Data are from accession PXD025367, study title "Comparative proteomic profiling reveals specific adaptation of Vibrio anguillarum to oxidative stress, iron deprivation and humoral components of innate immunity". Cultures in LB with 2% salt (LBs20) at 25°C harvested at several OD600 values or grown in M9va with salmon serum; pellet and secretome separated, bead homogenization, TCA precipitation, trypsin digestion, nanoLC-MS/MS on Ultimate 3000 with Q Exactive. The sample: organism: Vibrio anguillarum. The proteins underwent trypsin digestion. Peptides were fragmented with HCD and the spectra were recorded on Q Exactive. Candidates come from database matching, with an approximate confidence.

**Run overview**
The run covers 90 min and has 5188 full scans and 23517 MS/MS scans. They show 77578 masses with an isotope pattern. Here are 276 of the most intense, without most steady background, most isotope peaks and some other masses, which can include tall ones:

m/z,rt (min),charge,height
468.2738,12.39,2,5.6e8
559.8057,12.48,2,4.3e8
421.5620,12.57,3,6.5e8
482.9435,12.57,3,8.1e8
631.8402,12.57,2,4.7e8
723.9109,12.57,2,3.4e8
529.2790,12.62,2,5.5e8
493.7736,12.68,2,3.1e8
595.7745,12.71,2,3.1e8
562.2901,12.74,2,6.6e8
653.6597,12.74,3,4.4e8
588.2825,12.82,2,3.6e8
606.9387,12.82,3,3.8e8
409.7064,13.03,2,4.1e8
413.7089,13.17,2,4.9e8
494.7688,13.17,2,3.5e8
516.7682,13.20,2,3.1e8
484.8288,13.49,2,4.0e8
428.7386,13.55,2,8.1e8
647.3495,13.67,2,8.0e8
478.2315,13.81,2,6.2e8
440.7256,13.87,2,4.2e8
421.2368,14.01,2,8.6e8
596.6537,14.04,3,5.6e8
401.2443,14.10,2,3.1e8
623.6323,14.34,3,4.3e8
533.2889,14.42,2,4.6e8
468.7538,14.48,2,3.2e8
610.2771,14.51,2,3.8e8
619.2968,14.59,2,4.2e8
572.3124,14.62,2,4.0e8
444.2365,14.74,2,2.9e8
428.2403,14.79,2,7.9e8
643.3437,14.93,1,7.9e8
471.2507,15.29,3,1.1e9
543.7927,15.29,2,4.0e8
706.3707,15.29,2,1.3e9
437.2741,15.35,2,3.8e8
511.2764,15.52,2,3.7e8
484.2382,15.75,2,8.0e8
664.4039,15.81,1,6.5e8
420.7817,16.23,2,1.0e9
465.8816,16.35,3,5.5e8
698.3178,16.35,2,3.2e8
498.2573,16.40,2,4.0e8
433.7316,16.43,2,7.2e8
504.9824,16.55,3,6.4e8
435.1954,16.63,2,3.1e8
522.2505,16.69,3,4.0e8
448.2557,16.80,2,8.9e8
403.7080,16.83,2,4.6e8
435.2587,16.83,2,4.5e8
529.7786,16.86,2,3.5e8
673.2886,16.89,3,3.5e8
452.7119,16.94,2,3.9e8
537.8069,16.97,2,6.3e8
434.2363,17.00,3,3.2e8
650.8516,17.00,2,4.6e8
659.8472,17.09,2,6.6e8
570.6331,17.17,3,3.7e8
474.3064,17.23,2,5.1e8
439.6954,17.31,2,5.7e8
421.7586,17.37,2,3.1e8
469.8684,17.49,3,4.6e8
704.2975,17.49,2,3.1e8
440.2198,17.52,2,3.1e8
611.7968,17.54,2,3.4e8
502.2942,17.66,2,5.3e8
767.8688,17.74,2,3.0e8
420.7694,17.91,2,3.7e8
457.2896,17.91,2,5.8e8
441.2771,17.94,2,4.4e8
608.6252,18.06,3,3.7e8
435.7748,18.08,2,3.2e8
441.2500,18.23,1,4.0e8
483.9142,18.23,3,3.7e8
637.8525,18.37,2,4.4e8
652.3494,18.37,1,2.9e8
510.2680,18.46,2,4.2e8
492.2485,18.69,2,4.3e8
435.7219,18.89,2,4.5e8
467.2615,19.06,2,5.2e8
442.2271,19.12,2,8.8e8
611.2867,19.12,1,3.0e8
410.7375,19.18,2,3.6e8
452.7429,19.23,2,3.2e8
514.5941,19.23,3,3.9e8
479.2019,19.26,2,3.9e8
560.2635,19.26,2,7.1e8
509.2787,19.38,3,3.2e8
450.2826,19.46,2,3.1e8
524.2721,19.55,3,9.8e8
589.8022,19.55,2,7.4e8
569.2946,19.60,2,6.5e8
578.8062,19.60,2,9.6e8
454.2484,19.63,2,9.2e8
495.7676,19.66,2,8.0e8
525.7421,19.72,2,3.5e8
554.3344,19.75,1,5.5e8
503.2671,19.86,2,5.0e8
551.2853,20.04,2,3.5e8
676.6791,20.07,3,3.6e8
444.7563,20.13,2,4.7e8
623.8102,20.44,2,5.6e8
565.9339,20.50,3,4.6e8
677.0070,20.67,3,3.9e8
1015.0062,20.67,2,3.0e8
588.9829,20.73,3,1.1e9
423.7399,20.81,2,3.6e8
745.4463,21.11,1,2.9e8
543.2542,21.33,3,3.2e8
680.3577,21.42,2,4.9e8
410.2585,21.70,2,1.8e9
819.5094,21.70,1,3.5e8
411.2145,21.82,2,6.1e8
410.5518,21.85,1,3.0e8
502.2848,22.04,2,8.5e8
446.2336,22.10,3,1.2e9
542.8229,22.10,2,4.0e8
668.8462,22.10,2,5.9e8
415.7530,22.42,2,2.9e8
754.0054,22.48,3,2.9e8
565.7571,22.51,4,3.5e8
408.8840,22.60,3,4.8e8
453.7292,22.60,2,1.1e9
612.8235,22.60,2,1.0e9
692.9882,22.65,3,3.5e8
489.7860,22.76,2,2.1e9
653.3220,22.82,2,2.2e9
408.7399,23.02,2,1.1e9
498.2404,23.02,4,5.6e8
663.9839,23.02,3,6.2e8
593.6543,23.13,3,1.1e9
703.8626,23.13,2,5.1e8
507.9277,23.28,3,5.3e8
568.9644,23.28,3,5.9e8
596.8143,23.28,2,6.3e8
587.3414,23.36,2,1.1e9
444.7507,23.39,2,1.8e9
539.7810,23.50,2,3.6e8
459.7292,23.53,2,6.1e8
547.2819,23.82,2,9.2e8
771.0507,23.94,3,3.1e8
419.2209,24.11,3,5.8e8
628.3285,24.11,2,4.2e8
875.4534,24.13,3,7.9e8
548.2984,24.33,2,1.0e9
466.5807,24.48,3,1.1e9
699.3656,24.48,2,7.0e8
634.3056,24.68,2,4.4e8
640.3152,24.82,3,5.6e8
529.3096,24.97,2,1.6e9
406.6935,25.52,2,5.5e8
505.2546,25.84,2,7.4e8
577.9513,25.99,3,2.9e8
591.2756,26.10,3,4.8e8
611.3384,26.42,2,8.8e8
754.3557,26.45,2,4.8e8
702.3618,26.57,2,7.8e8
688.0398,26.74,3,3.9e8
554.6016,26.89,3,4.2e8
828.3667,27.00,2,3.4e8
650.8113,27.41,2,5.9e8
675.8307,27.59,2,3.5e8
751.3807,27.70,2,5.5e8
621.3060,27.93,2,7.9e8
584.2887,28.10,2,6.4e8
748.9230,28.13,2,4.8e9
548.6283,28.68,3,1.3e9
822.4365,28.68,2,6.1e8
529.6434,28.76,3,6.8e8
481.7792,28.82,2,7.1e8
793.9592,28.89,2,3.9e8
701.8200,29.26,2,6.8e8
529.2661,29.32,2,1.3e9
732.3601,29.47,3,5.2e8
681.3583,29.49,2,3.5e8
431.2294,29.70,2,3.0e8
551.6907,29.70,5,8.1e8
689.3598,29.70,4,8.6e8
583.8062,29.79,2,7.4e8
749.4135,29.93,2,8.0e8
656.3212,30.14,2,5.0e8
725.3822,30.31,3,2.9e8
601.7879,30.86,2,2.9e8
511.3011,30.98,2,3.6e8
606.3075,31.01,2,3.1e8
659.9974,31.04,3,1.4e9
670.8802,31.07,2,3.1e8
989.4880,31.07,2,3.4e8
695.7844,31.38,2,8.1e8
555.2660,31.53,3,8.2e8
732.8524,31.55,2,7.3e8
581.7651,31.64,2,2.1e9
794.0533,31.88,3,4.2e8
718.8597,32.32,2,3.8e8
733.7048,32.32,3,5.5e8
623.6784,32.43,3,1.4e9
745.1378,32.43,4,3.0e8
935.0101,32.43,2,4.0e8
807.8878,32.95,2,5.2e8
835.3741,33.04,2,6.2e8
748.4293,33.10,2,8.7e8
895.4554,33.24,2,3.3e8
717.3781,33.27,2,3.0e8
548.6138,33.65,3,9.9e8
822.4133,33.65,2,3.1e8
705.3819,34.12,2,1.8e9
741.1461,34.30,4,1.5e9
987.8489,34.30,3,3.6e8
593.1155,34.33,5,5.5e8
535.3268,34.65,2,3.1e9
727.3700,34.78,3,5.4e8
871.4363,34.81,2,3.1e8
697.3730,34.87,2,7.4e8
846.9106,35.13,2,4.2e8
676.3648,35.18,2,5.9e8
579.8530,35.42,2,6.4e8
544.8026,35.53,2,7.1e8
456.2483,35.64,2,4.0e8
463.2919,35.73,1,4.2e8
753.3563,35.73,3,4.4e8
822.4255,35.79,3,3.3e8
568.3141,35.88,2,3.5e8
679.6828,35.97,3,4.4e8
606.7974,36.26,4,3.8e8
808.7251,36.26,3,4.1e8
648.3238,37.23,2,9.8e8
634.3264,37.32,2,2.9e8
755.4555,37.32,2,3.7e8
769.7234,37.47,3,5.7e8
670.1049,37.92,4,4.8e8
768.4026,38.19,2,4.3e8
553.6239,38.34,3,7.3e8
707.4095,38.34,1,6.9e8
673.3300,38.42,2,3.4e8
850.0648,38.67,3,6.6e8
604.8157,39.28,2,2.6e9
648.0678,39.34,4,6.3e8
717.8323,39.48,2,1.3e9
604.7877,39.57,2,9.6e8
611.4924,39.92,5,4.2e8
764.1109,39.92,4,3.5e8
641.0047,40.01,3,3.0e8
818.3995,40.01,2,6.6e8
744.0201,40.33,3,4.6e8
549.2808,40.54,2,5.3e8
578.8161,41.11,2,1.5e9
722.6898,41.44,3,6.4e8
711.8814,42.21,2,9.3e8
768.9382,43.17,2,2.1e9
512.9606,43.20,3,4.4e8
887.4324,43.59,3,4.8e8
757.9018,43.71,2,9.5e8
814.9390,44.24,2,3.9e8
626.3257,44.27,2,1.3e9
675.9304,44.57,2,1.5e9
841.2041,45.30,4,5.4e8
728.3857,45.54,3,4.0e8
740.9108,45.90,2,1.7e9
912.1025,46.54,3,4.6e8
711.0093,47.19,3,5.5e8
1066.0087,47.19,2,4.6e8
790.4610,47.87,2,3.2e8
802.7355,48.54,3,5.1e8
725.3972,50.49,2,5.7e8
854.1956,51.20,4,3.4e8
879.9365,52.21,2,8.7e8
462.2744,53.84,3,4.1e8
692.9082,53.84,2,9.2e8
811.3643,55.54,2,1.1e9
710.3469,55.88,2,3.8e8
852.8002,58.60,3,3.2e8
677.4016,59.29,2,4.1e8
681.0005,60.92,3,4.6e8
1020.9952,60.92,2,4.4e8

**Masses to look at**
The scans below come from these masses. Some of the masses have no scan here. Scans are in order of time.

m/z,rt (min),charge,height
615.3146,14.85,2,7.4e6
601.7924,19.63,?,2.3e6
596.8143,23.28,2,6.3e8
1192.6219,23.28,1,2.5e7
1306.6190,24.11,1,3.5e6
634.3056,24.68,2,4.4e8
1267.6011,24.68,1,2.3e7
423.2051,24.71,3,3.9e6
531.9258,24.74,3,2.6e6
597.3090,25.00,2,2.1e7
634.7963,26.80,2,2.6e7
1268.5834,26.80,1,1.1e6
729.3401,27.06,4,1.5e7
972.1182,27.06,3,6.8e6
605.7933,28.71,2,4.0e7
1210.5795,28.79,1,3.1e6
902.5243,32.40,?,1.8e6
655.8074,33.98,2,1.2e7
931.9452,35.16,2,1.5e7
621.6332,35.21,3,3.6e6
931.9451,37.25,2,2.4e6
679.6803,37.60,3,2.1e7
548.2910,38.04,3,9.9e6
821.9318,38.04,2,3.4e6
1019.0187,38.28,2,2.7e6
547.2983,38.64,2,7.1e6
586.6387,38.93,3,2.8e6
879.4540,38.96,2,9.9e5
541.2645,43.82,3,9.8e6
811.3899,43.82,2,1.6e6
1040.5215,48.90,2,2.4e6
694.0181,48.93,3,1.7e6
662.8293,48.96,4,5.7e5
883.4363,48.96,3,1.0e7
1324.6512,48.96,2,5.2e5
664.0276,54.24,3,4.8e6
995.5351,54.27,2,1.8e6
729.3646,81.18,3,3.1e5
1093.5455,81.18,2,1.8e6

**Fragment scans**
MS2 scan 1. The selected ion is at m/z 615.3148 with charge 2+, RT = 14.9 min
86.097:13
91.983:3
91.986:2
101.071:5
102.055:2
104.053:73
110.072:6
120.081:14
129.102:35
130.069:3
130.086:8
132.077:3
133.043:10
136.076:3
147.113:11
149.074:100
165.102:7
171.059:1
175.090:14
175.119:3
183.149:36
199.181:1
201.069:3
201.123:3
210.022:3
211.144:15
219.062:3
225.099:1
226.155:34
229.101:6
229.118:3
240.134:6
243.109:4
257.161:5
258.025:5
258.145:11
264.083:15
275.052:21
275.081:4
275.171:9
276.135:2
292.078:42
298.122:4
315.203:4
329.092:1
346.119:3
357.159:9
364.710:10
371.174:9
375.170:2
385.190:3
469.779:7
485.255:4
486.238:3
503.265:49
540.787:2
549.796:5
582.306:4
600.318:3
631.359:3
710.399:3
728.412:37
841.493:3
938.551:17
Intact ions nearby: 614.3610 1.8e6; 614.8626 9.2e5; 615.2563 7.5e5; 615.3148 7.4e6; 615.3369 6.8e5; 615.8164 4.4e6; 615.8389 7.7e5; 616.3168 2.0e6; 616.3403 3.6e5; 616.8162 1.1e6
Explained peaks: 147.113 [y1 +K]; 275.171 [y2 +Q]; 503.265 [y4 +PM]; 631.359 [y5 +K]; 728.412 [y6 +P]; 364.710 [y6^2]; 841.493 [y7 +L]; 938.551 [y8 +P]; 469.779 [y8^2]; 549.796 [y9^2 +C(cam)]; 292.078 [b2 +MC(cam)]; 129.102 [y1-18]; 130.086 [y1-17]; 257.161 [y2-18]; 258.145 [y2-17]; 485.255 [y4-18]; 486.238 [y4-17]; 264.083 [a2]; 183.149 [internal PL-28]; 211.144 [internal PL]; 226.155 [internal PK]; 229.101 [internal PM]; 357.159 [internal PMQ]; 371.174 [internal C(cam)PL]; 582.306 [internal PKPMQ]; 86.097 [Imm-L/I]; 101.071 [Imm-Q]; 104.053 [Imm-M]; 133.043 [Imm-C(cam)]
Candidates:
1. MC(cam)PLPKPMQK (firm)

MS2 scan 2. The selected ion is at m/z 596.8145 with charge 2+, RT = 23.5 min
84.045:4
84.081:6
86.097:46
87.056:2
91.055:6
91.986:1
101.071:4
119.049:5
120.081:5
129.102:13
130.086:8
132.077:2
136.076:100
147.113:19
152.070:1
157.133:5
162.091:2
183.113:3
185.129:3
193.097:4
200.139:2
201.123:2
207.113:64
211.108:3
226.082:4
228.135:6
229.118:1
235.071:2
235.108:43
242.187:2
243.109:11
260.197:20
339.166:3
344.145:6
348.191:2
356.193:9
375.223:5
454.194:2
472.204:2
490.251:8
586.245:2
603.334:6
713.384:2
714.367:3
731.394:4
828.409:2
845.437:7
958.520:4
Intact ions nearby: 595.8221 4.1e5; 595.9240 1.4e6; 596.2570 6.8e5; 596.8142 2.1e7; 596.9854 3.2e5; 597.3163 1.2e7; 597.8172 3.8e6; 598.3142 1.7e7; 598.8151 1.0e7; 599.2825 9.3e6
Explained peaks: 147.113 [y1 +K]; 260.197 [y2 +I]; 375.223 [y3 +D]; 490.251 [y4 +D]; 603.334 [y5 +I]; 731.394 [y6 +Q]; 845.437 [y7 +N]; 958.520 [y8 +L]; 235.108 [b2 +YA]; 348.191 [b3 +L]; 129.102 [y1-18]; 130.086 [y1-17]; 242.187 [y2-18]; 713.384 [y6-18]; 714.367 [y6-17]; 828.409 [y7-17]; 207.113 [a2]; 157.133 [internal AL-28]; 185.129 [internal AL]; 200.139 [internal LN-28]; 201.123 [internal ID-28]; 228.135 [internal LN]; 229.118 [internal ID]; 243.109 [internal NQ]; 344.145 [internal IDD]; 356.193 [internal LNQ]; 472.204 [internal QIDD]; 84.045 [Imm-Q-17]; 84.081 [Imm-K-17]; 86.097 [Imm-L/I]; 87.056 [Imm-N]; 101.071 [Imm-Q]; 136.076 [Imm-Y]
Candidates:
1. YALNQIDDIK (firm)

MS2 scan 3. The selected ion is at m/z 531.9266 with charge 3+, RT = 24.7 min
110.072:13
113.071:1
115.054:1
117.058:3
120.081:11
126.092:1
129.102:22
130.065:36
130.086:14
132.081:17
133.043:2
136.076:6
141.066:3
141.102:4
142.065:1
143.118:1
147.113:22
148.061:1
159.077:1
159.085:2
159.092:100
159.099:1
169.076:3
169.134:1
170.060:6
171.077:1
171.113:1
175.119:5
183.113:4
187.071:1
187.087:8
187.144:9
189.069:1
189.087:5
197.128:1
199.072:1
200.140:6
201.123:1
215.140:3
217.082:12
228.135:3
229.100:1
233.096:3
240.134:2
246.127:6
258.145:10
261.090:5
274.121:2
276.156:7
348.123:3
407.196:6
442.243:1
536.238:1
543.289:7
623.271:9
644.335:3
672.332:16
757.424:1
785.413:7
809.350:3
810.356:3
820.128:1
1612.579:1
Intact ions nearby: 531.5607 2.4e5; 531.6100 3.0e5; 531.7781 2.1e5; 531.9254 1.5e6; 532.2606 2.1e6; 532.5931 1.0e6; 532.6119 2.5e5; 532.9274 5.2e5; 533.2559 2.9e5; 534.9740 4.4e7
Explained peaks: 147.113 [y1 +K]; 276.156 [y2 +E]; 407.196 [y3 +M]; 536.238 [y4 +E]; 623.271 [y5 +S]; 809.350 [y6 +W]; 215.140 [b2 +TL]; 543.289 [b5 +RGD]; 672.332 [b6 +E]; 785.413 [b7 +L]; 129.102 [y1-18]; 130.086 [y1-17]; 258.145 [y2-18]; 197.128 [b2-18]; 187.144 [a2]; 644.335 [a6]; 757.424 [a7]; 189.087 [internal SE-28]; 199.072 [internal SE-18]; 217.082 [internal SE]; 233.096 [internal EM-28]; 261.090 [internal EM]; 274.121 [internal WS]; 348.123 [internal SEM]; 442.243 [internal LRGD]; 159.092 [Imm-W]
Candidates:
1. TLRGDELWSEMEK (firm)

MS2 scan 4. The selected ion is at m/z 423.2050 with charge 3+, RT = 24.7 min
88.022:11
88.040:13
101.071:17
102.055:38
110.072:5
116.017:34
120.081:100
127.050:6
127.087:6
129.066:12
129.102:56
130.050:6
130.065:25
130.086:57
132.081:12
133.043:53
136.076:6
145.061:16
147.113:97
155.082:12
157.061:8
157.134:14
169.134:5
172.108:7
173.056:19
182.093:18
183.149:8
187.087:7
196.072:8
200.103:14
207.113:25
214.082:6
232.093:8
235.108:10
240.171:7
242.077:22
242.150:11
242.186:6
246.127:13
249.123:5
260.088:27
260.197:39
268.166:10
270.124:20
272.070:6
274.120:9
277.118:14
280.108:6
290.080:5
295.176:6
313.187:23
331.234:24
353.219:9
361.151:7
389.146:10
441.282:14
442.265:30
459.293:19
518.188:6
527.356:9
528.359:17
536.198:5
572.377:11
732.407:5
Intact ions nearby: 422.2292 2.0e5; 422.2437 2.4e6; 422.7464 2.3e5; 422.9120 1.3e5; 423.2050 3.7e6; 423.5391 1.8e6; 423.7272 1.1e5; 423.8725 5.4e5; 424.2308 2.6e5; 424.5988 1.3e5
Explained peaks: 147.113 [y1 +K]; 260.197 [y2 +I]; 331.234 [y3 +A]; 459.293 [y4 +Q]; 572.377 [y5 +I]; 732.407 [y6 +C(cam)]; 173.056 [b2 +DG]; 260.088 [b3 +S]; 536.198 [b5 +FE]; 129.102 [y1-18]; 130.086 [y1-17]; 242.186 [y2-18]; 441.282 [y4-18]; 442.265 [y4-17]; 242.077 [b3-18]; 389.146 [b4-18]; 518.188 [b5-18]; 88.040 [a1]; 145.061 [a2]; 232.093 [a3]; 172.108 [internal QA-28]; 200.103 [internal QA]; 207.113 [internal SF-28]; 235.108 [internal SF]; 242.150 [internal IQ]; 246.127 [internal C(cam)I-28]; 249.123 [internal FE-28]; 272.070 [internal EC(cam)-18]; 274.120 [internal C(cam)I]; 277.118 [internal FE]; 290.080 [internal EC(cam)]; 313.187 [internal IQA]; 101.071 [Imm-Q]; 102.055 [Imm-E]; 120.081 [Imm-F]; 133.043 [Imm-C(cam)]
Candidates:
1. DGSFEC(cam)IQAIK (firm)

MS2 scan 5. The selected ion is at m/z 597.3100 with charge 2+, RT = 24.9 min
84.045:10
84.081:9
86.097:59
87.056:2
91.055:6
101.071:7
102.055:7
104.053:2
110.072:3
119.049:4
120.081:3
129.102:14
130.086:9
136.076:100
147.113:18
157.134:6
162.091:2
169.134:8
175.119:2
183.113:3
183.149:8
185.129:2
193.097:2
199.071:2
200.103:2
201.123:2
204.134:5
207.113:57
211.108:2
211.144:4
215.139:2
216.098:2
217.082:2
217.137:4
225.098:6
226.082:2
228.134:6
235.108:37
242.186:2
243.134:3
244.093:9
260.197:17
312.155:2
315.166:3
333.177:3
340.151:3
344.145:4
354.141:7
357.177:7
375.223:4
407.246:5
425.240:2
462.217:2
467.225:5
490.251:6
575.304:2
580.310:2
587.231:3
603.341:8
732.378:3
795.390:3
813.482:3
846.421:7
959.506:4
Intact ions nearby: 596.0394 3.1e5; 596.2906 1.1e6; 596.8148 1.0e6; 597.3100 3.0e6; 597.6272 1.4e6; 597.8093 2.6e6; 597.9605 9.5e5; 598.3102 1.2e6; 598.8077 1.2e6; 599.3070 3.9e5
Compared with scan 2, the neutral mass is about 0.99 Da heavier. Recurring here: that scan's b2, y1, y2, y3, y4 and y5. Moved by the same mass: scan 2's y6 to 732.378, y7 to 846.421, y8 to 959.506.
Explained peaks: 147.113 [y1 +K]; 260.197 [y2 +I]; 375.223 [y3 +D]; 490.251 [y4 +D]; 603.341 [y5 +I]; 732.378 [y6 +Q(deam)]; 846.421 [y7 +N]; 959.506 [y8 +L]; 235.108 [b2 +YA]; 129.102 [y1-18]; 130.086 [y1-17]; 242.186 [y2-18]; 207.113 [a2]; 157.134 [internal AL-28]; 185.129 [internal AL]; 215.139 [internal Q(deam)I-28]; 216.098 [internal NQ(deam)-28]; 228.134 [internal LN]; 243.134 [internal Q(deam)I]; 244.093 [internal NQ(deam)]; 344.145 [internal IDD]; 357.177 [internal LNQ(deam)]; 84.081 [Imm-K-17]; 86.097 [Imm-L/I]; 87.056 [Imm-N]; 136.076 [Imm-Y]
Candidates:
1. YALNQ(deam)IDDIK (good)

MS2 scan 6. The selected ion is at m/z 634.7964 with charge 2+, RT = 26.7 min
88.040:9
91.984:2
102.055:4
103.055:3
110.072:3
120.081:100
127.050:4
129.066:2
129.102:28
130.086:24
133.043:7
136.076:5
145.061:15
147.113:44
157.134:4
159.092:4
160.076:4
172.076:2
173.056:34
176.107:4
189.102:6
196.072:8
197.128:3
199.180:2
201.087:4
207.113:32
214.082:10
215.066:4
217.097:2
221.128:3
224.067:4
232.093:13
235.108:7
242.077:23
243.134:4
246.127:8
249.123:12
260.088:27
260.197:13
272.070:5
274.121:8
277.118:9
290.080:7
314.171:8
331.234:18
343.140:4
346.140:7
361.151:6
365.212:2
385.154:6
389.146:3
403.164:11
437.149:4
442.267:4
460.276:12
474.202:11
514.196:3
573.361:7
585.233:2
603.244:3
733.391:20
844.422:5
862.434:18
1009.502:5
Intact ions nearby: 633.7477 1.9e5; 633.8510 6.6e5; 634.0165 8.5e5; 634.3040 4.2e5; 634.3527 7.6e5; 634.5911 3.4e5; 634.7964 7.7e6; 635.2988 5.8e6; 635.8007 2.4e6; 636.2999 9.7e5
Against scan 4, this peptide measures about 0.99 Da heavier. The peaks in common include that scan's b2, b3, y1, y2 and y3. Moved by the same mass: scan 4's y4 to 460.276, y5 to 573.361, y6 to 733.391.
Explained peaks: 147.113 [y1 +K]; 260.197 [y2 +I]; 331.234 [y3 +A]; 460.276 [y4 +Q(deam)]; 573.361 [y5 +I]; 733.391 [y6 +C(cam)]; 862.434 [y7 +E]; 1009.502 [y8 +F]; 173.056 [b2 +DG]; 260.088 [b3 +S]; 129.102 [y1-18]; 130.086 [y1-17]; 442.267 [y4-18]; 844.422 [y7-18]; 242.077 [b3-18]; 389.146 [b4-18]; 88.040 [a1]; 145.061 [a2]; 232.093 [a3]; 201.087 [internal Q(deam)A]; 207.113 [internal SF-28]; 217.097 [internal SF-18]; 235.108 [internal SF]; 243.134 [internal IQ(deam)]; 246.127 [internal C(cam)I-28]; 249.123 [internal FE-28]; 272.070 [internal EC(cam)-18]; 274.121 [internal C(cam)I]; 277.118 [internal FE]; 290.080 [internal EC(cam)]; 314.171 [internal IQ(deam)A]; 385.154 [internal EC(cam)I-18]; 403.164 [internal EC(cam)I]; 437.149 [internal FEC(cam)]; 474.202 [internal C(cam)IQ(deam)A]; 102.055 [Imm-E]; 120.081 [Imm-F]; 133.043 [Imm-C(cam)]
Candidates:
1. DGSFEC(cam)IQ(deam)AIK (firm)

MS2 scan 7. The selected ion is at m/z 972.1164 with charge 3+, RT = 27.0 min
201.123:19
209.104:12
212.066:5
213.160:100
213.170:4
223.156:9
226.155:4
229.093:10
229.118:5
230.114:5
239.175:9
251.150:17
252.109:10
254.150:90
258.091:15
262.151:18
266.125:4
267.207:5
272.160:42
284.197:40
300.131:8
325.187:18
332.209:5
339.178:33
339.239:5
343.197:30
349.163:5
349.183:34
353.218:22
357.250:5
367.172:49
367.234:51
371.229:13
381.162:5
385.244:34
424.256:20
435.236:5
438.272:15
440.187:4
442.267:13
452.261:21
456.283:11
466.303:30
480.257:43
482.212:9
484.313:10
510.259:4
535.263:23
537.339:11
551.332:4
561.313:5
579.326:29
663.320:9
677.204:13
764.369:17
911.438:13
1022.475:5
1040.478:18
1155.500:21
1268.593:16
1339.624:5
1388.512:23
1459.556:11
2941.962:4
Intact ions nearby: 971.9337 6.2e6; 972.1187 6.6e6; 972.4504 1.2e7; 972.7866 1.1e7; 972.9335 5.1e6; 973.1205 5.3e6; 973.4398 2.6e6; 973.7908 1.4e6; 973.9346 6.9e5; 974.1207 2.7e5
Explained peaks: 262.151 [y2 +SR]; 349.183 [y3 +S]; 535.263 [y4 +W]; 663.320 [y5 +Q]; 764.369 [y6 +T]; 911.438 [y7 +F]; 1040.478 [y8 +E]; 1155.500 [y9 +D]; 1268.593 [y10 +L]; 1339.624 [y11 +A]; 230.114 [b3 +TGA]; 367.172 [b4 +H]; 480.257 [b5 +L]; 579.326 [b6 +V]; 1022.475 [y8-18]; 349.163 [b4-18]; 561.313 [b6-18]; 339.178 [a4]; 452.261 [a5]; 551.332 [a6]; 266.125 [internal GAH]; 300.131 [internal NNA]; 440.187 [internal STHN]
Candidates:
1. TGAHLVSTHNAEENNALDEFTQWSSR (firm)

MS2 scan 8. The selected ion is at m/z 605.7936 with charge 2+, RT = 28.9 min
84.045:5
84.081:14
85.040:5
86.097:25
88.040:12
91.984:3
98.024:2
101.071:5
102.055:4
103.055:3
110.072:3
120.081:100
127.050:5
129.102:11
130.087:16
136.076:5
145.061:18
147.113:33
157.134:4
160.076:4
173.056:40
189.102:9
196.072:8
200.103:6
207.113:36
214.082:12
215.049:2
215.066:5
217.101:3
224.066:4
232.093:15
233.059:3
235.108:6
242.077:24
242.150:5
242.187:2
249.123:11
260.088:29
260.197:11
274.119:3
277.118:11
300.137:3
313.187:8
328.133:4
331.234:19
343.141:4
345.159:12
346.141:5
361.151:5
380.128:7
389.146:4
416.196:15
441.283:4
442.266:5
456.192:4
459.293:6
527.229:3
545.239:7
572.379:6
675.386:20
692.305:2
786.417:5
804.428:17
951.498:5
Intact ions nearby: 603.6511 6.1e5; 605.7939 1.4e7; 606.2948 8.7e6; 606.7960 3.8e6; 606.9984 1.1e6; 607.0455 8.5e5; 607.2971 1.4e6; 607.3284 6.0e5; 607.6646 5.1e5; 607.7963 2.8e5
Compared with scan 4, this peptide measures about 57.02 Da lighter. Shared peaks include scan 4's b2, b3, y1, y2, y3, y4 and y5. Moved by the same mass: scan 4's y6 to 675.386.
Explained peaks: 147.113 [y1 +K]; 260.197 [y2 +I]; 331.234 [y3 +A]; 459.293 [y4 +Q]; 572.379 [y5 +I]; 675.386 [y6 +C]; 804.428 [y7 +E]; 951.498 [y8 +F]; 173.056 [b2 +DG]; 260.088 [b3 +S]; 129.102 [y1-18]; 130.087 [y1-17]; 242.187 [y2-18]; 441.283 [y4-18]; 442.266 [y4-17]; 786.417 [y7-18]; 242.077 [b3-18]; 389.146 [b4-18]; 88.040 [a1]; 145.061 [a2]; 232.093 [a3]; 200.103 [internal QA]; 207.113 [internal SF-28]; 215.049 [internal EC-18]; 217.101 [internal CI]; 233.059 [internal EC]; 235.108 [internal SF]; 242.150 [internal IQ]; 249.123 [internal FE-28]; 277.118 [internal FE]; 313.187 [internal IQA]; 328.133 [internal ECI-18]; 345.159 [internal CIQ]; 346.141 [internal ECI]; 380.128 [internal FEC]; 416.196 [internal CIQA]; 84.045 [Imm-E-18]; 84.081 [Imm-K-17]; 86.097 [Imm-L/I]; 101.071 [Imm-Q]; 102.055 [Imm-E]; 120.081 [Imm-F]
Candidates:
1. DGSFECIQAIK (firm)

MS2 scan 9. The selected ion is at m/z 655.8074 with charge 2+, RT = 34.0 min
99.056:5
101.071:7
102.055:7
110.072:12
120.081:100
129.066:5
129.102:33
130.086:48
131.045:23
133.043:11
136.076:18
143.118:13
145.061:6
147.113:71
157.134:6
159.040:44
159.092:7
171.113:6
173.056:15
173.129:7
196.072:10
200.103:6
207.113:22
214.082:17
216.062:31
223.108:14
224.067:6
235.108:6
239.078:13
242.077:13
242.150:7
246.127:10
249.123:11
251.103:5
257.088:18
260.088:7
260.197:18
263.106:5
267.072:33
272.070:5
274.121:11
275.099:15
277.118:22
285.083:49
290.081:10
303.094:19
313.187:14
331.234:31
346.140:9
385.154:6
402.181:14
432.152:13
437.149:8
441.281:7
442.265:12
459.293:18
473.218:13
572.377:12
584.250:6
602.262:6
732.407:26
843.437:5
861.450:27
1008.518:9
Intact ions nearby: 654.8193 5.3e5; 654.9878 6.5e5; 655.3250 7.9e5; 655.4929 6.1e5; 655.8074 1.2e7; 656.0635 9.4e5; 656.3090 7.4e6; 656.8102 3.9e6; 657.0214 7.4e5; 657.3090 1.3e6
Against scan 4, the neutral mass is about 43.01 Da heavier. The peaks in common include that scan's y1, y2, y3, y4, y5 and y6. Shifted by that mass: that scan's b2 to 216.062, b3 to 303.094.
Explained peaks: 147.113 [y1 +K]; 260.197 [y2 +I]; 331.234 [y3 +A]; 459.293 [y4 +Q]; 572.377 [y5 +I]; 732.407 [y6 +C(cam)]; 861.450 [y7 +E]; 1008.518 [y8 +F]; 159.040 [b1 +(carb)-D]; 216.062 [b2 +G]; 303.094 [b3 +S]; 129.102 [y1-18]; 130.086 [y1-17]; 441.281 [y4-18]; 442.265 [y4-17]; 843.437 [y7-18]; 285.083 [b3-18]; 432.152 [b4-18]; 131.045 [a1]; 275.099 [a3]; 145.061 [internal GS]; 200.103 [internal QA]; 207.113 [internal SF-28]; 235.108 [internal SF]; 242.150 [internal IQ]; 246.127 [internal C(cam)I-28]; 249.123 [internal FE-28]; 272.070 [internal EC(cam)-18]; 274.121 [internal C(cam)I]; 277.118 [internal FE]; 290.081 [internal EC(cam)]; 313.187 [internal IQA]; 402.181 [internal C(cam)IQ]; 437.149 [internal FEC(cam)]; 473.218 [internal C(cam)IQA]; 101.071 [Imm-Q]; 102.055 [Imm-E]; 120.081 [Imm-F]; 133.043 [Imm-C(cam)]
Candidates:
1. (carb)-DGSFEC(cam)IQAIK (good)

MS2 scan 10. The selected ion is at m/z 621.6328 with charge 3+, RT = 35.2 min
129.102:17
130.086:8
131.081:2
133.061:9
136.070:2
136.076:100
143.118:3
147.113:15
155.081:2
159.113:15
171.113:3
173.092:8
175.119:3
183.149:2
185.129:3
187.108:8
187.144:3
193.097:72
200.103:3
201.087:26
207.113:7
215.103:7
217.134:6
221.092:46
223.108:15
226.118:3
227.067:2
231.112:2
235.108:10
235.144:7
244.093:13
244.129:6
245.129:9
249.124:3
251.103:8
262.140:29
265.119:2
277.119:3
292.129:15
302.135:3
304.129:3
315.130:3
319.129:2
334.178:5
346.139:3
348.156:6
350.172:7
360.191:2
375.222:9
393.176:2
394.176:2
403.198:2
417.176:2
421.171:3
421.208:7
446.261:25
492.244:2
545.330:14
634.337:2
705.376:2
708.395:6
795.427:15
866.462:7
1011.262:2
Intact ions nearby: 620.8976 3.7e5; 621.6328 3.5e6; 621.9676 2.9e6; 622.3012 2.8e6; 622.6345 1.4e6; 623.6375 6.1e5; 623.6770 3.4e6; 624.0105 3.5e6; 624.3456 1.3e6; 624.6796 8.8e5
Explained peaks: 147.113 [y1 +K]; 262.140 [y2 +D]; 375.222 [y3 +L]; 446.261 [y4 +A]; 545.330 [y5 +V]; 708.395 [y6 +Y]; 795.427 [y7 +S]; 866.462 [y8 +A]; 221.092 [b2 +GY]; 292.129 [b3 +A]; 421.171 [b4 +E]; 129.102 [y1-18]; 130.086 [y1-17]; 244.129 [y2-18]; 193.097 [a2]; 393.176 [a4]; 143.118 [internal VA-28]; 159.113 [internal SV-28]; 171.113 [internal VA]; 173.092 [internal AE-28]; 185.129 [internal AL]; 187.108 [internal SV]; 200.103 [internal QA]; 201.087 [internal AE]; 207.113 [internal YA-28]; 215.103 [internal VD]; 223.108 [internal SY-28]; 235.108 [internal YA]; 244.093 [internal DQ]; 249.124 [internal EF-28]; 251.103 [internal SY]; 277.119 [internal EF]; 302.135 [internal SVD]; 315.130 [internal DQA]; 334.178 [internal FSV]; 348.156 [internal AEF]; 350.172 [internal SYV]; 421.208 [internal ASYV]; 136.076 [Imm-Y]
Candidates:
1. GYAEFSVDQASYVALDK (firm)

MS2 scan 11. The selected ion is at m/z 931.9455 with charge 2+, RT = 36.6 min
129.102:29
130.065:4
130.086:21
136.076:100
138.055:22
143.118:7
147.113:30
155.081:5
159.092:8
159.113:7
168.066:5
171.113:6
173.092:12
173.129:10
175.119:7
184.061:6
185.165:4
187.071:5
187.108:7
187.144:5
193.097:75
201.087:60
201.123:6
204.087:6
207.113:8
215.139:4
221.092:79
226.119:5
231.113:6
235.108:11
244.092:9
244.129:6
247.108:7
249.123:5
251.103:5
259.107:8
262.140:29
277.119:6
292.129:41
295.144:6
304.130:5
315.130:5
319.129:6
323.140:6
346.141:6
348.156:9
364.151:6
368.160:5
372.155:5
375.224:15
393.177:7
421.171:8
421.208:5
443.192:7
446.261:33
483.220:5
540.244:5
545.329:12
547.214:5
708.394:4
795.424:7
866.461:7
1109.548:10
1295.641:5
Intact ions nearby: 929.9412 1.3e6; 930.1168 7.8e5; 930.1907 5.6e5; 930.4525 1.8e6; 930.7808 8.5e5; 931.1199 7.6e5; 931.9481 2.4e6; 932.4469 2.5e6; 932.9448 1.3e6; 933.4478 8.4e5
Same neutral mass as scan 10, in a different charge state. The peaks in common include that scan's y1, y2, y3, y4, y5, y6, y7 and y8.
Explained peaks: 147.113 [y1 +K]; 262.140 [y2 +D]; 375.224 [y3 +L]; 446.261 [y4 +A]; 545.329 [y5 +V]; 708.394 [y6 +Y]; 795.424 [y7 +S]; 866.461 [y8 +A]; 1109.548 [y10 +DQ]; 1295.641 [y12 +SV]; 221.092 [b2 +GY]; 292.129 [b3 +A]; 421.171 [b4 +E]; 129.102 [y1-18]; 130.086 [y1-17]; 244.129 [y2-18]; 193.097 [a2]; 393.177 [a4]; 143.118 [internal VA-28]; 159.113 [internal SV-28]; 171.113 [internal VA]; 173.092 [internal AE-28]; 187.108 [internal SV]; 201.087 [internal AE]; 207.113 [internal YA-28]; 235.108 [internal YA]; 244.092 [internal DQ]; 249.123 [internal EF-28]; 251.103 [internal SY]; 259.107 [internal EF-18]; 277.119 [internal EF]; 315.130 [internal DQA]; 346.141 [internal YAE-18]; 348.156 [internal AEF]; 364.151 [internal YAE]; 421.208 [internal ASYV]; 136.076 [Imm-Y]
Candidates:
1. GYAEFSVDQASYVALDK (firm)

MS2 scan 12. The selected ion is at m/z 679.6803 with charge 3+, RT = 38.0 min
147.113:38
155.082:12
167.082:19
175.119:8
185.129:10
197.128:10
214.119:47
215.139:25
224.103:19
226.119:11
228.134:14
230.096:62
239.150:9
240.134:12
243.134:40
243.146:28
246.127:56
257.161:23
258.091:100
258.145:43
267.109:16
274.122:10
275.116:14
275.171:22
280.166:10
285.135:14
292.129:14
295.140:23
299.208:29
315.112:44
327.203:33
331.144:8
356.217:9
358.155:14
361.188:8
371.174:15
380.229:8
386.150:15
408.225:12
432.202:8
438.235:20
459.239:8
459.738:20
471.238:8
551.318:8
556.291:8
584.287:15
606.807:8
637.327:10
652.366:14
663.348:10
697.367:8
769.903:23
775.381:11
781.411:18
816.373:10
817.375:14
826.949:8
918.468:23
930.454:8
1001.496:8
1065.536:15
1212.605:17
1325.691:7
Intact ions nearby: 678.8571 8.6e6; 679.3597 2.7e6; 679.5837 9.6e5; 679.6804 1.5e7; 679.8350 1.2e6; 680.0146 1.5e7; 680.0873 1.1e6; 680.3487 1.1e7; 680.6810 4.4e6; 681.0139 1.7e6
Explained peaks: 147.113 [y1 +K]; 275.171 [y2 +Q]; 438.235 [y3 +Y]; 551.318 [y4 +L]; 652.366 [y5 +T]; 781.411 [y6 +E]; 918.468 [y7 +H]; 459.738 [y7^2]; 1065.536 [y8 +F]; 1212.605 [y9 +F]; 606.807 [y9^2]; 1325.691 [y10 +I]; 663.348 [y10^2]; 769.903 [y13^2 +GGV]; 226.119 [b3 +AGP]; 386.150 [b4 +C(cam)]; 257.161 [y2-18]; 258.145 [y2-17]; 358.155 [a4]; 214.119 [internal GGV]; 228.134 [internal IGG]; 315.112 [internal GPC(cam)]; 327.203 [internal IGGV]; 331.144 [internal C(cam)IG]; 371.174 [internal PC(cam)I]; 408.225 [internal IFF]; 432.202 [internal FFH]; 584.287 [internal PC(cam)IGGV]
Candidates:
1. AGPC(cam)IGGVIFFHETLYQK (firm)

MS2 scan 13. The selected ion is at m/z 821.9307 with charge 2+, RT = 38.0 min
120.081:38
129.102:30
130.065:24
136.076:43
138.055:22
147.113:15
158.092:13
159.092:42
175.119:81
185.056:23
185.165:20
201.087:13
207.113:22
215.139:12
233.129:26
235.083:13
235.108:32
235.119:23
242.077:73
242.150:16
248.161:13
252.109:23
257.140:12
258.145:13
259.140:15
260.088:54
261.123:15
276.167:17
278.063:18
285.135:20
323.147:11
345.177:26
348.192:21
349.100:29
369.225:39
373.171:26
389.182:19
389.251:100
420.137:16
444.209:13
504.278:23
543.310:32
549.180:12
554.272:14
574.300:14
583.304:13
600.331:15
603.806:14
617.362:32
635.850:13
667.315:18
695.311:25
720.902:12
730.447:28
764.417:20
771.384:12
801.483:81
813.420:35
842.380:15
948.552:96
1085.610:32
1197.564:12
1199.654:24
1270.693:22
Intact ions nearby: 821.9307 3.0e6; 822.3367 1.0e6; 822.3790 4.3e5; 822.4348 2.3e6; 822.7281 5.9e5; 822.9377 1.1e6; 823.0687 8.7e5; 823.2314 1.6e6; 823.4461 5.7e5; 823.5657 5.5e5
Explained peaks: 175.119 [y1 +R]; 276.167 [y2 +T]; 389.251 [y3 +I]; 504.278 [y4 +N(deam)]; 617.362 [y5 +L]; 730.447 [y6 +I]; 801.483 [y7 +A]; 948.552 [y8 +F]; 1085.610 [y9 +H]; 543.310 [y9^2]; 1199.654 [y10 +N]; 600.331 [y10^2]; 1270.693 [y11 +A]; 635.850 [y11^2]; 720.902 [y13^2 +GL]; 764.417 [y14^2 +S]; 260.088 [b3 +DSG]; 373.171 [b4 +L]; 444.209 [b5 +A]; 695.311 [b7 +NH]; 842.380 [b8 +F]; 158.092 [y1-17]; 259.140 [y2-17]; 185.056 [b2-18]; 242.077 [b3-18]; 345.177 [a4]; 667.315 [a7]; 813.420 [precursor-17^2]; 215.139 [internal IT]; 242.150 [internal GLA]; 252.109 [internal NH]; 257.140 [internal HF-28]; 258.145 [internal SGL]; 285.135 [internal HF]; 323.147 [internal ANH]; 120.081 [Imm-F]
Candidates:
1. DSGLANHFAILN(deam)ITR (firm)

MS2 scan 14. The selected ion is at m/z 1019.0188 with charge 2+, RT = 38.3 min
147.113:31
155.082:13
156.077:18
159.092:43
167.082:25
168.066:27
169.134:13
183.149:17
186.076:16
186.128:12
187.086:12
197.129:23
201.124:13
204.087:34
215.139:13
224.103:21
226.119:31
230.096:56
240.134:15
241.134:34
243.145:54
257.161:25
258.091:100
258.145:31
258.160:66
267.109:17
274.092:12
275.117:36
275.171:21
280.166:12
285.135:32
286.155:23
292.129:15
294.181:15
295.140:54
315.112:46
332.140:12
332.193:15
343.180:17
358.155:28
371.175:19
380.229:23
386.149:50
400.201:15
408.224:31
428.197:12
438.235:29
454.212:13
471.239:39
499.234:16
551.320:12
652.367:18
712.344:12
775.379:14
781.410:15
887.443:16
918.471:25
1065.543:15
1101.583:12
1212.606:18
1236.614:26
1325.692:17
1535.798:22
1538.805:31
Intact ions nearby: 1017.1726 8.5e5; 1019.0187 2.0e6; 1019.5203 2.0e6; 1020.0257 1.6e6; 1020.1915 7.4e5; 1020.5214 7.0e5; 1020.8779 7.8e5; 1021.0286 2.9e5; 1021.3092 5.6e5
The same neutral mass as scan 12, in a different charge state and at about the same time. The peaks in common include scan 12's y3, y4, y5, y6, y7, y8, y9 and y10.
Explained peaks: 147.113 [y1 +K]; 275.171 [y2 +Q]; 438.235 [y3 +Y]; 551.320 [y4 +L]; 652.367 [y5 +T]; 781.410 [y6 +E]; 918.471 [y7 +H]; 1065.543 [y8 +F]; 1212.606 [y9 +F]; 1325.692 [y10 +I]; 1538.805 [y13 +GGV]; 226.119 [b3 +AGP]; 386.149 [b4 +C(cam)]; 499.234 [b5 +I]; 712.344 [b8 +GGV]; 257.161 [y2-18]; 258.145 [y2-17]; 358.155 [a4]; 471.239 [a5]; 315.112 [internal GPC(cam)]; 371.175 [internal PC(cam)I]; 428.197 [internal GPC(cam)I]
Candidates:
1. AGPC(cam)IGGVIFFHETLYQK (firm)

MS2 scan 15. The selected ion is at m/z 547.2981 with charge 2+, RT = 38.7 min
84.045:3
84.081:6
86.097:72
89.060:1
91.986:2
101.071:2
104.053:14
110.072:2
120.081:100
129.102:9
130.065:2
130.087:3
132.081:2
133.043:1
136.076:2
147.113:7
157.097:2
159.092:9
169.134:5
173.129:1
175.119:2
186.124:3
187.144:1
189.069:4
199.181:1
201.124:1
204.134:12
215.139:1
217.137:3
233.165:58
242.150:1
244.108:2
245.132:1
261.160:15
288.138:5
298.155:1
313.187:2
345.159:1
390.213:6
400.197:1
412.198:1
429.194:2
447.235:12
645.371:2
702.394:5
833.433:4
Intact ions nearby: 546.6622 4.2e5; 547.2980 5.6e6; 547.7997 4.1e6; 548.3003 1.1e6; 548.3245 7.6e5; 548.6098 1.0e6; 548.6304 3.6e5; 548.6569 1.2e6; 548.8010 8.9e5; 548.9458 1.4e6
Explained peaks: 147.113 [y1 +K]; 204.134 [y2 +G]; 390.213 [y3 +W]; 447.235 [y4 +G]; 645.371 [y6 +VV]; 702.394 [y7 +G]; 833.433 [y8 +M]; 261.160 [b2 +FL]; 129.102 [y1-18]; 130.087 [y1-17]; 186.124 [y2-18]; 233.165 [a2]; 157.097 [internal GV]; 189.069 [internal MG]; 217.137 [internal LM-28]; 244.108 [internal GW]; 245.132 [internal LM]; 288.138 [internal MGV]; 313.187 [internal GVVG]; 400.197 [internal VGWG]; 84.081 [Imm-K-17]; 86.097 [Imm-L/I]; 104.053 [Imm-M]; 120.081 [Imm-F]; 159.092 [Imm-W]
Candidates:
1. FLMGVVGWGK (firm)

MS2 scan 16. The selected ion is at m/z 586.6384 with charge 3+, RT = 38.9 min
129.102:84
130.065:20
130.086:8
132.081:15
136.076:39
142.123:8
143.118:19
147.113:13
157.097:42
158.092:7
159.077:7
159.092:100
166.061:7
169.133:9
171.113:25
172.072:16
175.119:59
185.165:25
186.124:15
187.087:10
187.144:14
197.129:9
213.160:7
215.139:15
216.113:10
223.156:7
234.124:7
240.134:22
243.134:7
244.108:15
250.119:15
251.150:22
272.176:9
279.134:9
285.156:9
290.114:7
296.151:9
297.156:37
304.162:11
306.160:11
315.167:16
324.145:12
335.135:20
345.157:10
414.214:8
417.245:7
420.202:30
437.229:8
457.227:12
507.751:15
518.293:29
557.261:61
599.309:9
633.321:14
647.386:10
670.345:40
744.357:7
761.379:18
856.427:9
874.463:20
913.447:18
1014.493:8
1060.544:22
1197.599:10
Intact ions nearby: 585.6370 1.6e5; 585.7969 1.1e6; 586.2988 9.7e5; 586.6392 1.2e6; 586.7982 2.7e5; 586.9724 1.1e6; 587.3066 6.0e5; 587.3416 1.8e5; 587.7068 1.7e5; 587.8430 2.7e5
Explained peaks: 175.119 [y1 +R]; 304.162 [y2 +E]; 417.245 [y3 +I]; 518.293 [y4 +T]; 633.321 [y5 +D]; 761.379 [y6 +Q]; 874.463 [y7 +I]; 1060.544 [y8 +W]; 1197.599 [y9 +H]; 599.309 [y9^2]; 171.113 [b2 +LG]; 285.156 [b3 +N]; 158.092 [y1-17]; 744.357 [y6-17]; 143.118 [a2]; 335.135 [internal GNY]; 414.214 [internal YLH]; 437.229 [internal LHW]; 136.076 [Imm-Y]; 159.092 [Imm-W]
Candidates:
1. LGNYLHWIQDTIER (firm)

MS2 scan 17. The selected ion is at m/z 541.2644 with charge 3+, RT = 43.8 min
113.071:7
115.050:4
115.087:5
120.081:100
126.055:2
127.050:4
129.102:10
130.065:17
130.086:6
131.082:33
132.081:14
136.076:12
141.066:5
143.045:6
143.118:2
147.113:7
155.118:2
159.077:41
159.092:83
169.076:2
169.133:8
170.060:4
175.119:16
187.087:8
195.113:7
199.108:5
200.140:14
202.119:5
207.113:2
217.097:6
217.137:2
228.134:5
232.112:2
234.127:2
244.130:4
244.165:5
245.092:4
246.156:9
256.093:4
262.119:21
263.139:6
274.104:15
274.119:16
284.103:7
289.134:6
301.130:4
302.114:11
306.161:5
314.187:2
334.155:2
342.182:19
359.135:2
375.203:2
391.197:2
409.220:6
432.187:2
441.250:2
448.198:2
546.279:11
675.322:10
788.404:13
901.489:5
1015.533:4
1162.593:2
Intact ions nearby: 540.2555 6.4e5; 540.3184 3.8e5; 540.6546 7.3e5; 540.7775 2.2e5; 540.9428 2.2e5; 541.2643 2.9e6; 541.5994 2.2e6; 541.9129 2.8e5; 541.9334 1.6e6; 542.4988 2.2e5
Explained peaks: 175.119 [y1 +R]; 246.156 [y2 +A]; 409.220 [y3 +Y]; 546.279 [y4 +H]; 675.322 [y5 +E]; 788.404 [y6 +L]; 901.489 [y7 +I]; 1015.533 [y8 +N]; 1162.593 [y9 +F]; 159.077 [b2 +TG]; 274.104 [b3 +D]; 141.066 [b2-18]; 256.093 [b3-18]; 131.082 [a2]; 200.140 [internal NI-28]; 228.134 [internal NI]; 262.119 [internal FN]; 274.119 [internal DW-28]; 301.130 [internal HY]; 302.114 [internal DW]; 306.161 [internal WF-28]; 334.155 [internal WF]; 359.135 [internal GDW]; 375.203 [internal FNI]; 448.198 [internal WFN]; 120.081 [Imm-F]; 136.076 [Imm-Y]; 159.092 [Imm-W]
Candidates:
1. TGDWFNILEHYAR (firm)

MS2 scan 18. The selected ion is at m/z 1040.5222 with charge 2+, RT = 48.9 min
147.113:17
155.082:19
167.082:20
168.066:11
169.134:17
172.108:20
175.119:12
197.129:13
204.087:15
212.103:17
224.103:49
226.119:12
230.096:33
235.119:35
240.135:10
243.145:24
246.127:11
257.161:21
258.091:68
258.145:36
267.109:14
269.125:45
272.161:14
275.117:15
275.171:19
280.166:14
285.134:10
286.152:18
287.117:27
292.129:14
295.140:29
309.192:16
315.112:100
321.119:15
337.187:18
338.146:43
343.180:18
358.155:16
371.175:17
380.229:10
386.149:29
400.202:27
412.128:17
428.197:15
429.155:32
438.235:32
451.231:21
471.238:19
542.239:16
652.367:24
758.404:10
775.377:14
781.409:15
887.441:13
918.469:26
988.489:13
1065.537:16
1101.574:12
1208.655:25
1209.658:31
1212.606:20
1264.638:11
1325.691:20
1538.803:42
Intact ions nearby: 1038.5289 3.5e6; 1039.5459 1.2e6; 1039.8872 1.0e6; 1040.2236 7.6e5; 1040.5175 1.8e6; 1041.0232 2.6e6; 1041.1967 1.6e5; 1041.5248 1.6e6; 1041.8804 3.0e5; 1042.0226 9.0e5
Compared with scan 14, this peptide measures about 43.01 Da heavier. Recurring here: scan 14's y3, y5, y6, y7, y8, y9, y10 and y13. Shifted by that mass: that scan's b3 to 269.125, b4 to 429.155, b5 to 542.239.
Explained peaks: 147.113 [y1 +K]; 275.171 [y2 +Q]; 438.235 [y3 +Y]; 652.367 [y5 +TL]; 781.409 [y6 +E]; 918.469 [y7 +H]; 1065.537 [y8 +F]; 1212.606 [y9 +F]; 1325.691 [y10 +I]; 1538.803 [y13 +GGV]; 269.125 [b3 +(carb)-AGP]; 429.155 [b4 +C(cam)]; 542.239 [b5 +I]; 257.161 [y2-18]; 258.145 [y2-17]; 315.112 [internal GPC(cam)]; 371.175 [internal PC(cam)I]; 428.197 [internal GPC(cam)I]
Candidates:
1. (carb)-AGPC(cam)IGGVIFFHETLYQK (good)

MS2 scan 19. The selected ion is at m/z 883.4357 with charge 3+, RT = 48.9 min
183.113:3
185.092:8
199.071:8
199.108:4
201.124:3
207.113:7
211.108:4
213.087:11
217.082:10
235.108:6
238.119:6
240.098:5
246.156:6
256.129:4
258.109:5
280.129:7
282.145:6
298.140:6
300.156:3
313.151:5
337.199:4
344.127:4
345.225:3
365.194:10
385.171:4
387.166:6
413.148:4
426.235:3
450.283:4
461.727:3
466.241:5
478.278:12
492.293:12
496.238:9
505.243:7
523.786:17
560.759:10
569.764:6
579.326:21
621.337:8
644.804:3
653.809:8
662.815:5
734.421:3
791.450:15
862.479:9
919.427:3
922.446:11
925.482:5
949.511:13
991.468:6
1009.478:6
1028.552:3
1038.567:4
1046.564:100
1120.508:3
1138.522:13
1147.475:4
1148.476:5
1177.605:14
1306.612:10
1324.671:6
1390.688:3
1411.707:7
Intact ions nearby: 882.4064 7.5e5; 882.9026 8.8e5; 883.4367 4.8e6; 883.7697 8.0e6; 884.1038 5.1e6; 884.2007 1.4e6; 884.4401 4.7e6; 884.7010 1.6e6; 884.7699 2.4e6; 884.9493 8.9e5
Explained peaks: 246.156 [y2 +AR]; 345.225 [y3 +V]; 492.293 [y4 +F]; 621.337 [y5 +E]; 734.421 [y6 +I]; 862.479 [y8 +AG]; 949.511 [y9 +S]; 1046.564 [y10 +P]; 523.786 [y10^2]; 1177.605 [y11 +M]; 1324.671 [y12 +F]; 1411.707 [y13 +S]; 365.194 [b4]; 478.278 [b5 +I]; 579.326 [b6 +T]; 922.446 [b9 +PDM]; 461.727 [b9^2]; 1009.478 [b10 +S]; 505.243 [b10^2]; 1138.522 [b11 +E]; 569.764 [b11^2]; 662.815 [b13^2 +VS]; 1028.552 [y10-18]; 991.468 [b10-18]; 496.238 [b10-18^2]; 1120.508 [b11-18]; 560.759 [b11-18^2]; 1306.612 [b13-18]; 653.809 [b13-18^2]; 337.199 [a4]; 450.283 [a5]; 185.092 [internal PS]; 199.071 [internal SE-18]; 199.108 [internal TP]; 207.113 [internal SF-28]; 213.087 [internal PD]; 217.082 [internal SE]; 235.108 [internal SF]; 238.119 [internal PSA-18]; 256.129 [internal PSA]; 282.145 [internal GIE-18]; 300.156 [internal GIE]; 313.151 [internal PSAG]; 344.127 [internal PDM]; 426.235 [internal PSAGI]
Candidates:
1. GGLHITPDMSEVSFMPSAGIEFVAR (firm)

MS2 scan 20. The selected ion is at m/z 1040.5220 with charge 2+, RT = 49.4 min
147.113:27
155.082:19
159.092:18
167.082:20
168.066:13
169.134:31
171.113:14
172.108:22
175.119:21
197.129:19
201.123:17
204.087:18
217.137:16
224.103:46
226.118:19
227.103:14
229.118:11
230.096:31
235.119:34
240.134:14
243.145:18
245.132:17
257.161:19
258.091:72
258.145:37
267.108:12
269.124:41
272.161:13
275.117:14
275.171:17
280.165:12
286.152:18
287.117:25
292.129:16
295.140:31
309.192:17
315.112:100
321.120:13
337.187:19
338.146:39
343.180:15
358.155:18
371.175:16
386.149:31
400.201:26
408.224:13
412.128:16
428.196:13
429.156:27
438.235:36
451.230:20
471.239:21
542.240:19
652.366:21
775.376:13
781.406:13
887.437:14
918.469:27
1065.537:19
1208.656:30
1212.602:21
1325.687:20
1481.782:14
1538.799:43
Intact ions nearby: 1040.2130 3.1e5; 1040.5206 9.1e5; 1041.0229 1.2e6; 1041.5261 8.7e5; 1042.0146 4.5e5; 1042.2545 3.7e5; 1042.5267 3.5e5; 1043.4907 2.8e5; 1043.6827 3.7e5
The same precursor as scan 18. Recurring here: scan 18's y3, y5, y6, y7, y8, y9, y10 and y13.
Explained peaks: 147.113 [y1 +K]; 275.171 [y2 +Q]; 438.235 [y3 +Y]; 652.366 [y5 +TL]; 781.406 [y6 +E]; 918.469 [y7 +H]; 1065.537 [y8 +F]; 1212.602 [y9 +F]; 1325.687 [y10 +I]; 1481.782 [y12 +GV]; 1538.799 [y13 +G]; 269.124 [b3 +(carb)-AGP]; 429.156 [b4 +C(cam)]; 542.240 [b5 +I]; 257.161 [y2-18]; 258.145 [y2-17]; 315.112 [internal GPC(cam)]; 371.175 [internal PC(cam)I]; 428.196 [internal GPC(cam)I]
Candidates:
1. (carb)-AGPC(cam)IGGVIFFHETLYQK (good)

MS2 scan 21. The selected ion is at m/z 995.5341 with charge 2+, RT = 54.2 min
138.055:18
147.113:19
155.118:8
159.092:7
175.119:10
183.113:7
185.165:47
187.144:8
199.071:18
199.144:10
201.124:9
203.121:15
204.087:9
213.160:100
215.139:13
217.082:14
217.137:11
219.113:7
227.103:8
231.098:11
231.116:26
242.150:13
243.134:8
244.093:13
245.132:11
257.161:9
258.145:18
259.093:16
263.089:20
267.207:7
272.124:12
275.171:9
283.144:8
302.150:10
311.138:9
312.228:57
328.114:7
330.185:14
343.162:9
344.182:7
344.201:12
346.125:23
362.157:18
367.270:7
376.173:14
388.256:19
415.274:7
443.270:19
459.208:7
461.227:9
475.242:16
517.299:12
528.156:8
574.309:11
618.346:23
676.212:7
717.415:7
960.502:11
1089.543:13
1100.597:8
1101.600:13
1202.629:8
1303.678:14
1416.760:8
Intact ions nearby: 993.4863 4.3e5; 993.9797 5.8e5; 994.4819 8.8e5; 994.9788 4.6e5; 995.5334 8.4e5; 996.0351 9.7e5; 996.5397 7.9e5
Explained peaks: 147.113 [y1 +K]; 275.171 [y2 +Q]; 388.256 [y3 +L]; 517.299 [y4 +E]; 618.346 [y5 +T]; 717.415 [y6 +V]; 960.502 [y8 +NE]; 1089.543 [y9 +E]; 1202.629 [y10 +L]; 1303.678 [y11 +T]; 1416.760 [y12 +I]; 213.160 [b2 +IV]; 312.228 [b3 +V]; 443.270 [b4 +M]; 574.309 [b5 +M]; 257.161 [y2-18]; 258.145 [y2-17]; 185.165 [a2]; 415.274 [a4]; 183.113 [internal VT-18]; 187.144 [internal IT-28]; 199.144 [internal VV]; 201.124 [internal VT]; 203.121 [internal VM-28]; 215.139 [internal IT]; 217.137 [internal MI-28]; 231.098 [internal TE]; 231.116 [internal VM]; 242.150 [internal LQ]; 243.134 [internal LE]; 244.093 [internal EN]; 245.132 [internal MI]; 263.089 [internal MM]; 330.185 [internal VVM]; 343.162 [internal NEV]; 344.182 [internal TLE]; 362.157 [internal VMM]; 376.173 [internal MMI]; 459.208 [internal EVTE]; 461.227 [internal VVMM]; 475.242 [internal VMMI]
Candidates:
1. IVVMMITLENEVTELQK (firm)

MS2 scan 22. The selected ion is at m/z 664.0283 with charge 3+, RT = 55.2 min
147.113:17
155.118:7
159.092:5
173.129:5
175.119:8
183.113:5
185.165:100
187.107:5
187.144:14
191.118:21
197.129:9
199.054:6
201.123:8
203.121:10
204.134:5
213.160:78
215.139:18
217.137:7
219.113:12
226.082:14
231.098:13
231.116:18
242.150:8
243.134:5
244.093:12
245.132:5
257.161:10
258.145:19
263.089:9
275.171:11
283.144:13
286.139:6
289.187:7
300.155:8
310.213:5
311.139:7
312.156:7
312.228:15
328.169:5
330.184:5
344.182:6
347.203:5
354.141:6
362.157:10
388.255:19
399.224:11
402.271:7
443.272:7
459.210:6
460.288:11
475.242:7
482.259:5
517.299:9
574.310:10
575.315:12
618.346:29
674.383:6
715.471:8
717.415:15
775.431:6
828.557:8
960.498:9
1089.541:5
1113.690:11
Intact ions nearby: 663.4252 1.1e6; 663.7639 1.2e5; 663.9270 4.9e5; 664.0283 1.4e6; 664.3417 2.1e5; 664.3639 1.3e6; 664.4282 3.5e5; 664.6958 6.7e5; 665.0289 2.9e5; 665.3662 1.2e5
Same neutral mass as scan 21, in a different charge state. Recurring here: that scan's y1, y2, y3, y4, y5, y6, y8 and y9.
Explained peaks: 147.113 [y1 +K]; 275.171 [y2 +Q]; 388.255 [y3 +L]; 517.299 [y4 +E]; 618.346 [y5 +T]; 717.415 [y6 +V]; 960.498 [y8 +NE]; 1089.541 [y9 +E]; 213.160 [b2 +IV]; 312.228 [b3 +V]; 443.272 [b4 +M]; 574.310 [b5 +M]; 257.161 [y2-18]; 258.145 [y2-17]; 185.165 [a2]; 173.129 [internal VT-28]; 183.113 [internal VT-18]; 187.144 [internal IT-28]; 197.129 [internal IT-18]; 201.123 [internal VT]; 203.121 [internal VM-28]; 215.139 [internal IT]; 217.137 [internal MI-28]; 226.082 [internal EN-18]; 231.098 [internal TE]; 231.116 [internal VM]; 242.150 [internal LQ]; 243.134 [internal LE]; 244.093 [internal EN]; 245.132 [internal MI]; 263.089 [internal MM]; 330.184 [internal VVM]; 344.182 [internal TLE]; 362.157 [internal VMM]; 459.210 [internal EVTE]; 475.242 [internal VMMI]
Candidates:
1. IVVMMITLENEVTELQK (firm)

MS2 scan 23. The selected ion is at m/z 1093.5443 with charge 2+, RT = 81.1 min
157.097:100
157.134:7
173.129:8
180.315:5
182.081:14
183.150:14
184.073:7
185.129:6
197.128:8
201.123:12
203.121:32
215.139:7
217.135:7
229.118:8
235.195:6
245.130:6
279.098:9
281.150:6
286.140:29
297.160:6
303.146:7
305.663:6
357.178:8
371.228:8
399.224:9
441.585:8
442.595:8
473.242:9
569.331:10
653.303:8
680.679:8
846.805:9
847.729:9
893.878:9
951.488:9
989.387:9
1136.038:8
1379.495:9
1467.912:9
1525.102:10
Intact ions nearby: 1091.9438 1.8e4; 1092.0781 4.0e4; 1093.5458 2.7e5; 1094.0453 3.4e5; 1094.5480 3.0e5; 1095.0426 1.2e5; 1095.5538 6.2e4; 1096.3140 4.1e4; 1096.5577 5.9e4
Explained peaks: 182.081 [y1 +Y]; 281.150 [y2 +V]; 157.097 [b2 +GV]; 286.140 [b3 +E]; 399.224 [b4 +I]; 569.331 [b6 +VA]; 371.228 [a4]; 473.242 [internal DPFI]
Candidates:
1. GVEIVAINDPFIDLDYMVY (good)

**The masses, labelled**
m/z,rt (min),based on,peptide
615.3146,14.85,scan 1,MC(cam)PLPKPMQK
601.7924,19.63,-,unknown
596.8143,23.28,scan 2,YALNQIDDIK
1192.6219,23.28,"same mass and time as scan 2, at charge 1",YALNQIDDIK
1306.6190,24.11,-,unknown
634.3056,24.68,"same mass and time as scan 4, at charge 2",DGSFEC(cam)IQAIK
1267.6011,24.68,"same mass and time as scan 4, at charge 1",DGSFEC(cam)IQAIK
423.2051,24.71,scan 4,DGSFEC(cam)IQAIK
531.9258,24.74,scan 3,TLRGDELWSEMEK
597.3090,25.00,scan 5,YALNQ(deam)IDDIK
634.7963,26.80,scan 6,DGSFEC(cam)IQ(deam)AIK
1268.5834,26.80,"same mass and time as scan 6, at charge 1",DGSFEC(cam)IQ(deam)AIK
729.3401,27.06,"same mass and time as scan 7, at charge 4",TGAHLVSTHNAEENNALDEFTQWSSR
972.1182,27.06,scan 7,TGAHLVSTHNAEENNALDEFTQWSSR
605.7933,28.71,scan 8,DGSFECIQAIK
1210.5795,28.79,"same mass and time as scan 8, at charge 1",DGSFECIQAIK
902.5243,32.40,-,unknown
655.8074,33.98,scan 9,(carb)-DGSFEC(cam)IQAIK
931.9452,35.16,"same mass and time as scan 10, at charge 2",GYAEFSVDQASYVALDK
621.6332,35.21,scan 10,GYAEFSVDQASYVALDK
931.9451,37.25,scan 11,GYAEFSVDQASYVALDK
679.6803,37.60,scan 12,AGPC(cam)IGGVIFFHETLYQK
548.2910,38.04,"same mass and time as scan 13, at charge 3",DSGLANHFAILN(deam)ITR
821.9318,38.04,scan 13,DSGLANHFAILN(deam)ITR
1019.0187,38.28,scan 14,AGPC(cam)IGGVIFFHETLYQK
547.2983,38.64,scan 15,FLMGVVGWGK
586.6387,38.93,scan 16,LGNYLHWIQDTIER
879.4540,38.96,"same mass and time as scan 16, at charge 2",LGNYLHWIQDTIER
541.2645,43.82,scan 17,TGDWFNILEHYAR
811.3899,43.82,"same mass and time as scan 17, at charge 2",TGDWFNILEHYAR
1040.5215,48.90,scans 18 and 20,(carb)-AGPC(cam)IGGVIFFHETLYQK
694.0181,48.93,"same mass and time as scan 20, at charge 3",(carb)-AGPC(cam)IGGVIFFHETLYQK
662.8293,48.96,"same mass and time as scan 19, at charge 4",GGLHITPDMSEVSFMPSAGIEFVAR
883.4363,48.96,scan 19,GGLHITPDMSEVSFMPSAGIEFVAR
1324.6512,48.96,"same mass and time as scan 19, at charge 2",GGLHITPDMSEVSFMPSAGIEFVAR
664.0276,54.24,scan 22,IVVMMITLENEVTELQK
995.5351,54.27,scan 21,IVVMMITLENEVTELQK
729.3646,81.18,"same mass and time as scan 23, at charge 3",GVEIVAINDPFIDLDYMVY
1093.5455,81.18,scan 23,GVEIVAINDPFIDLDYMVY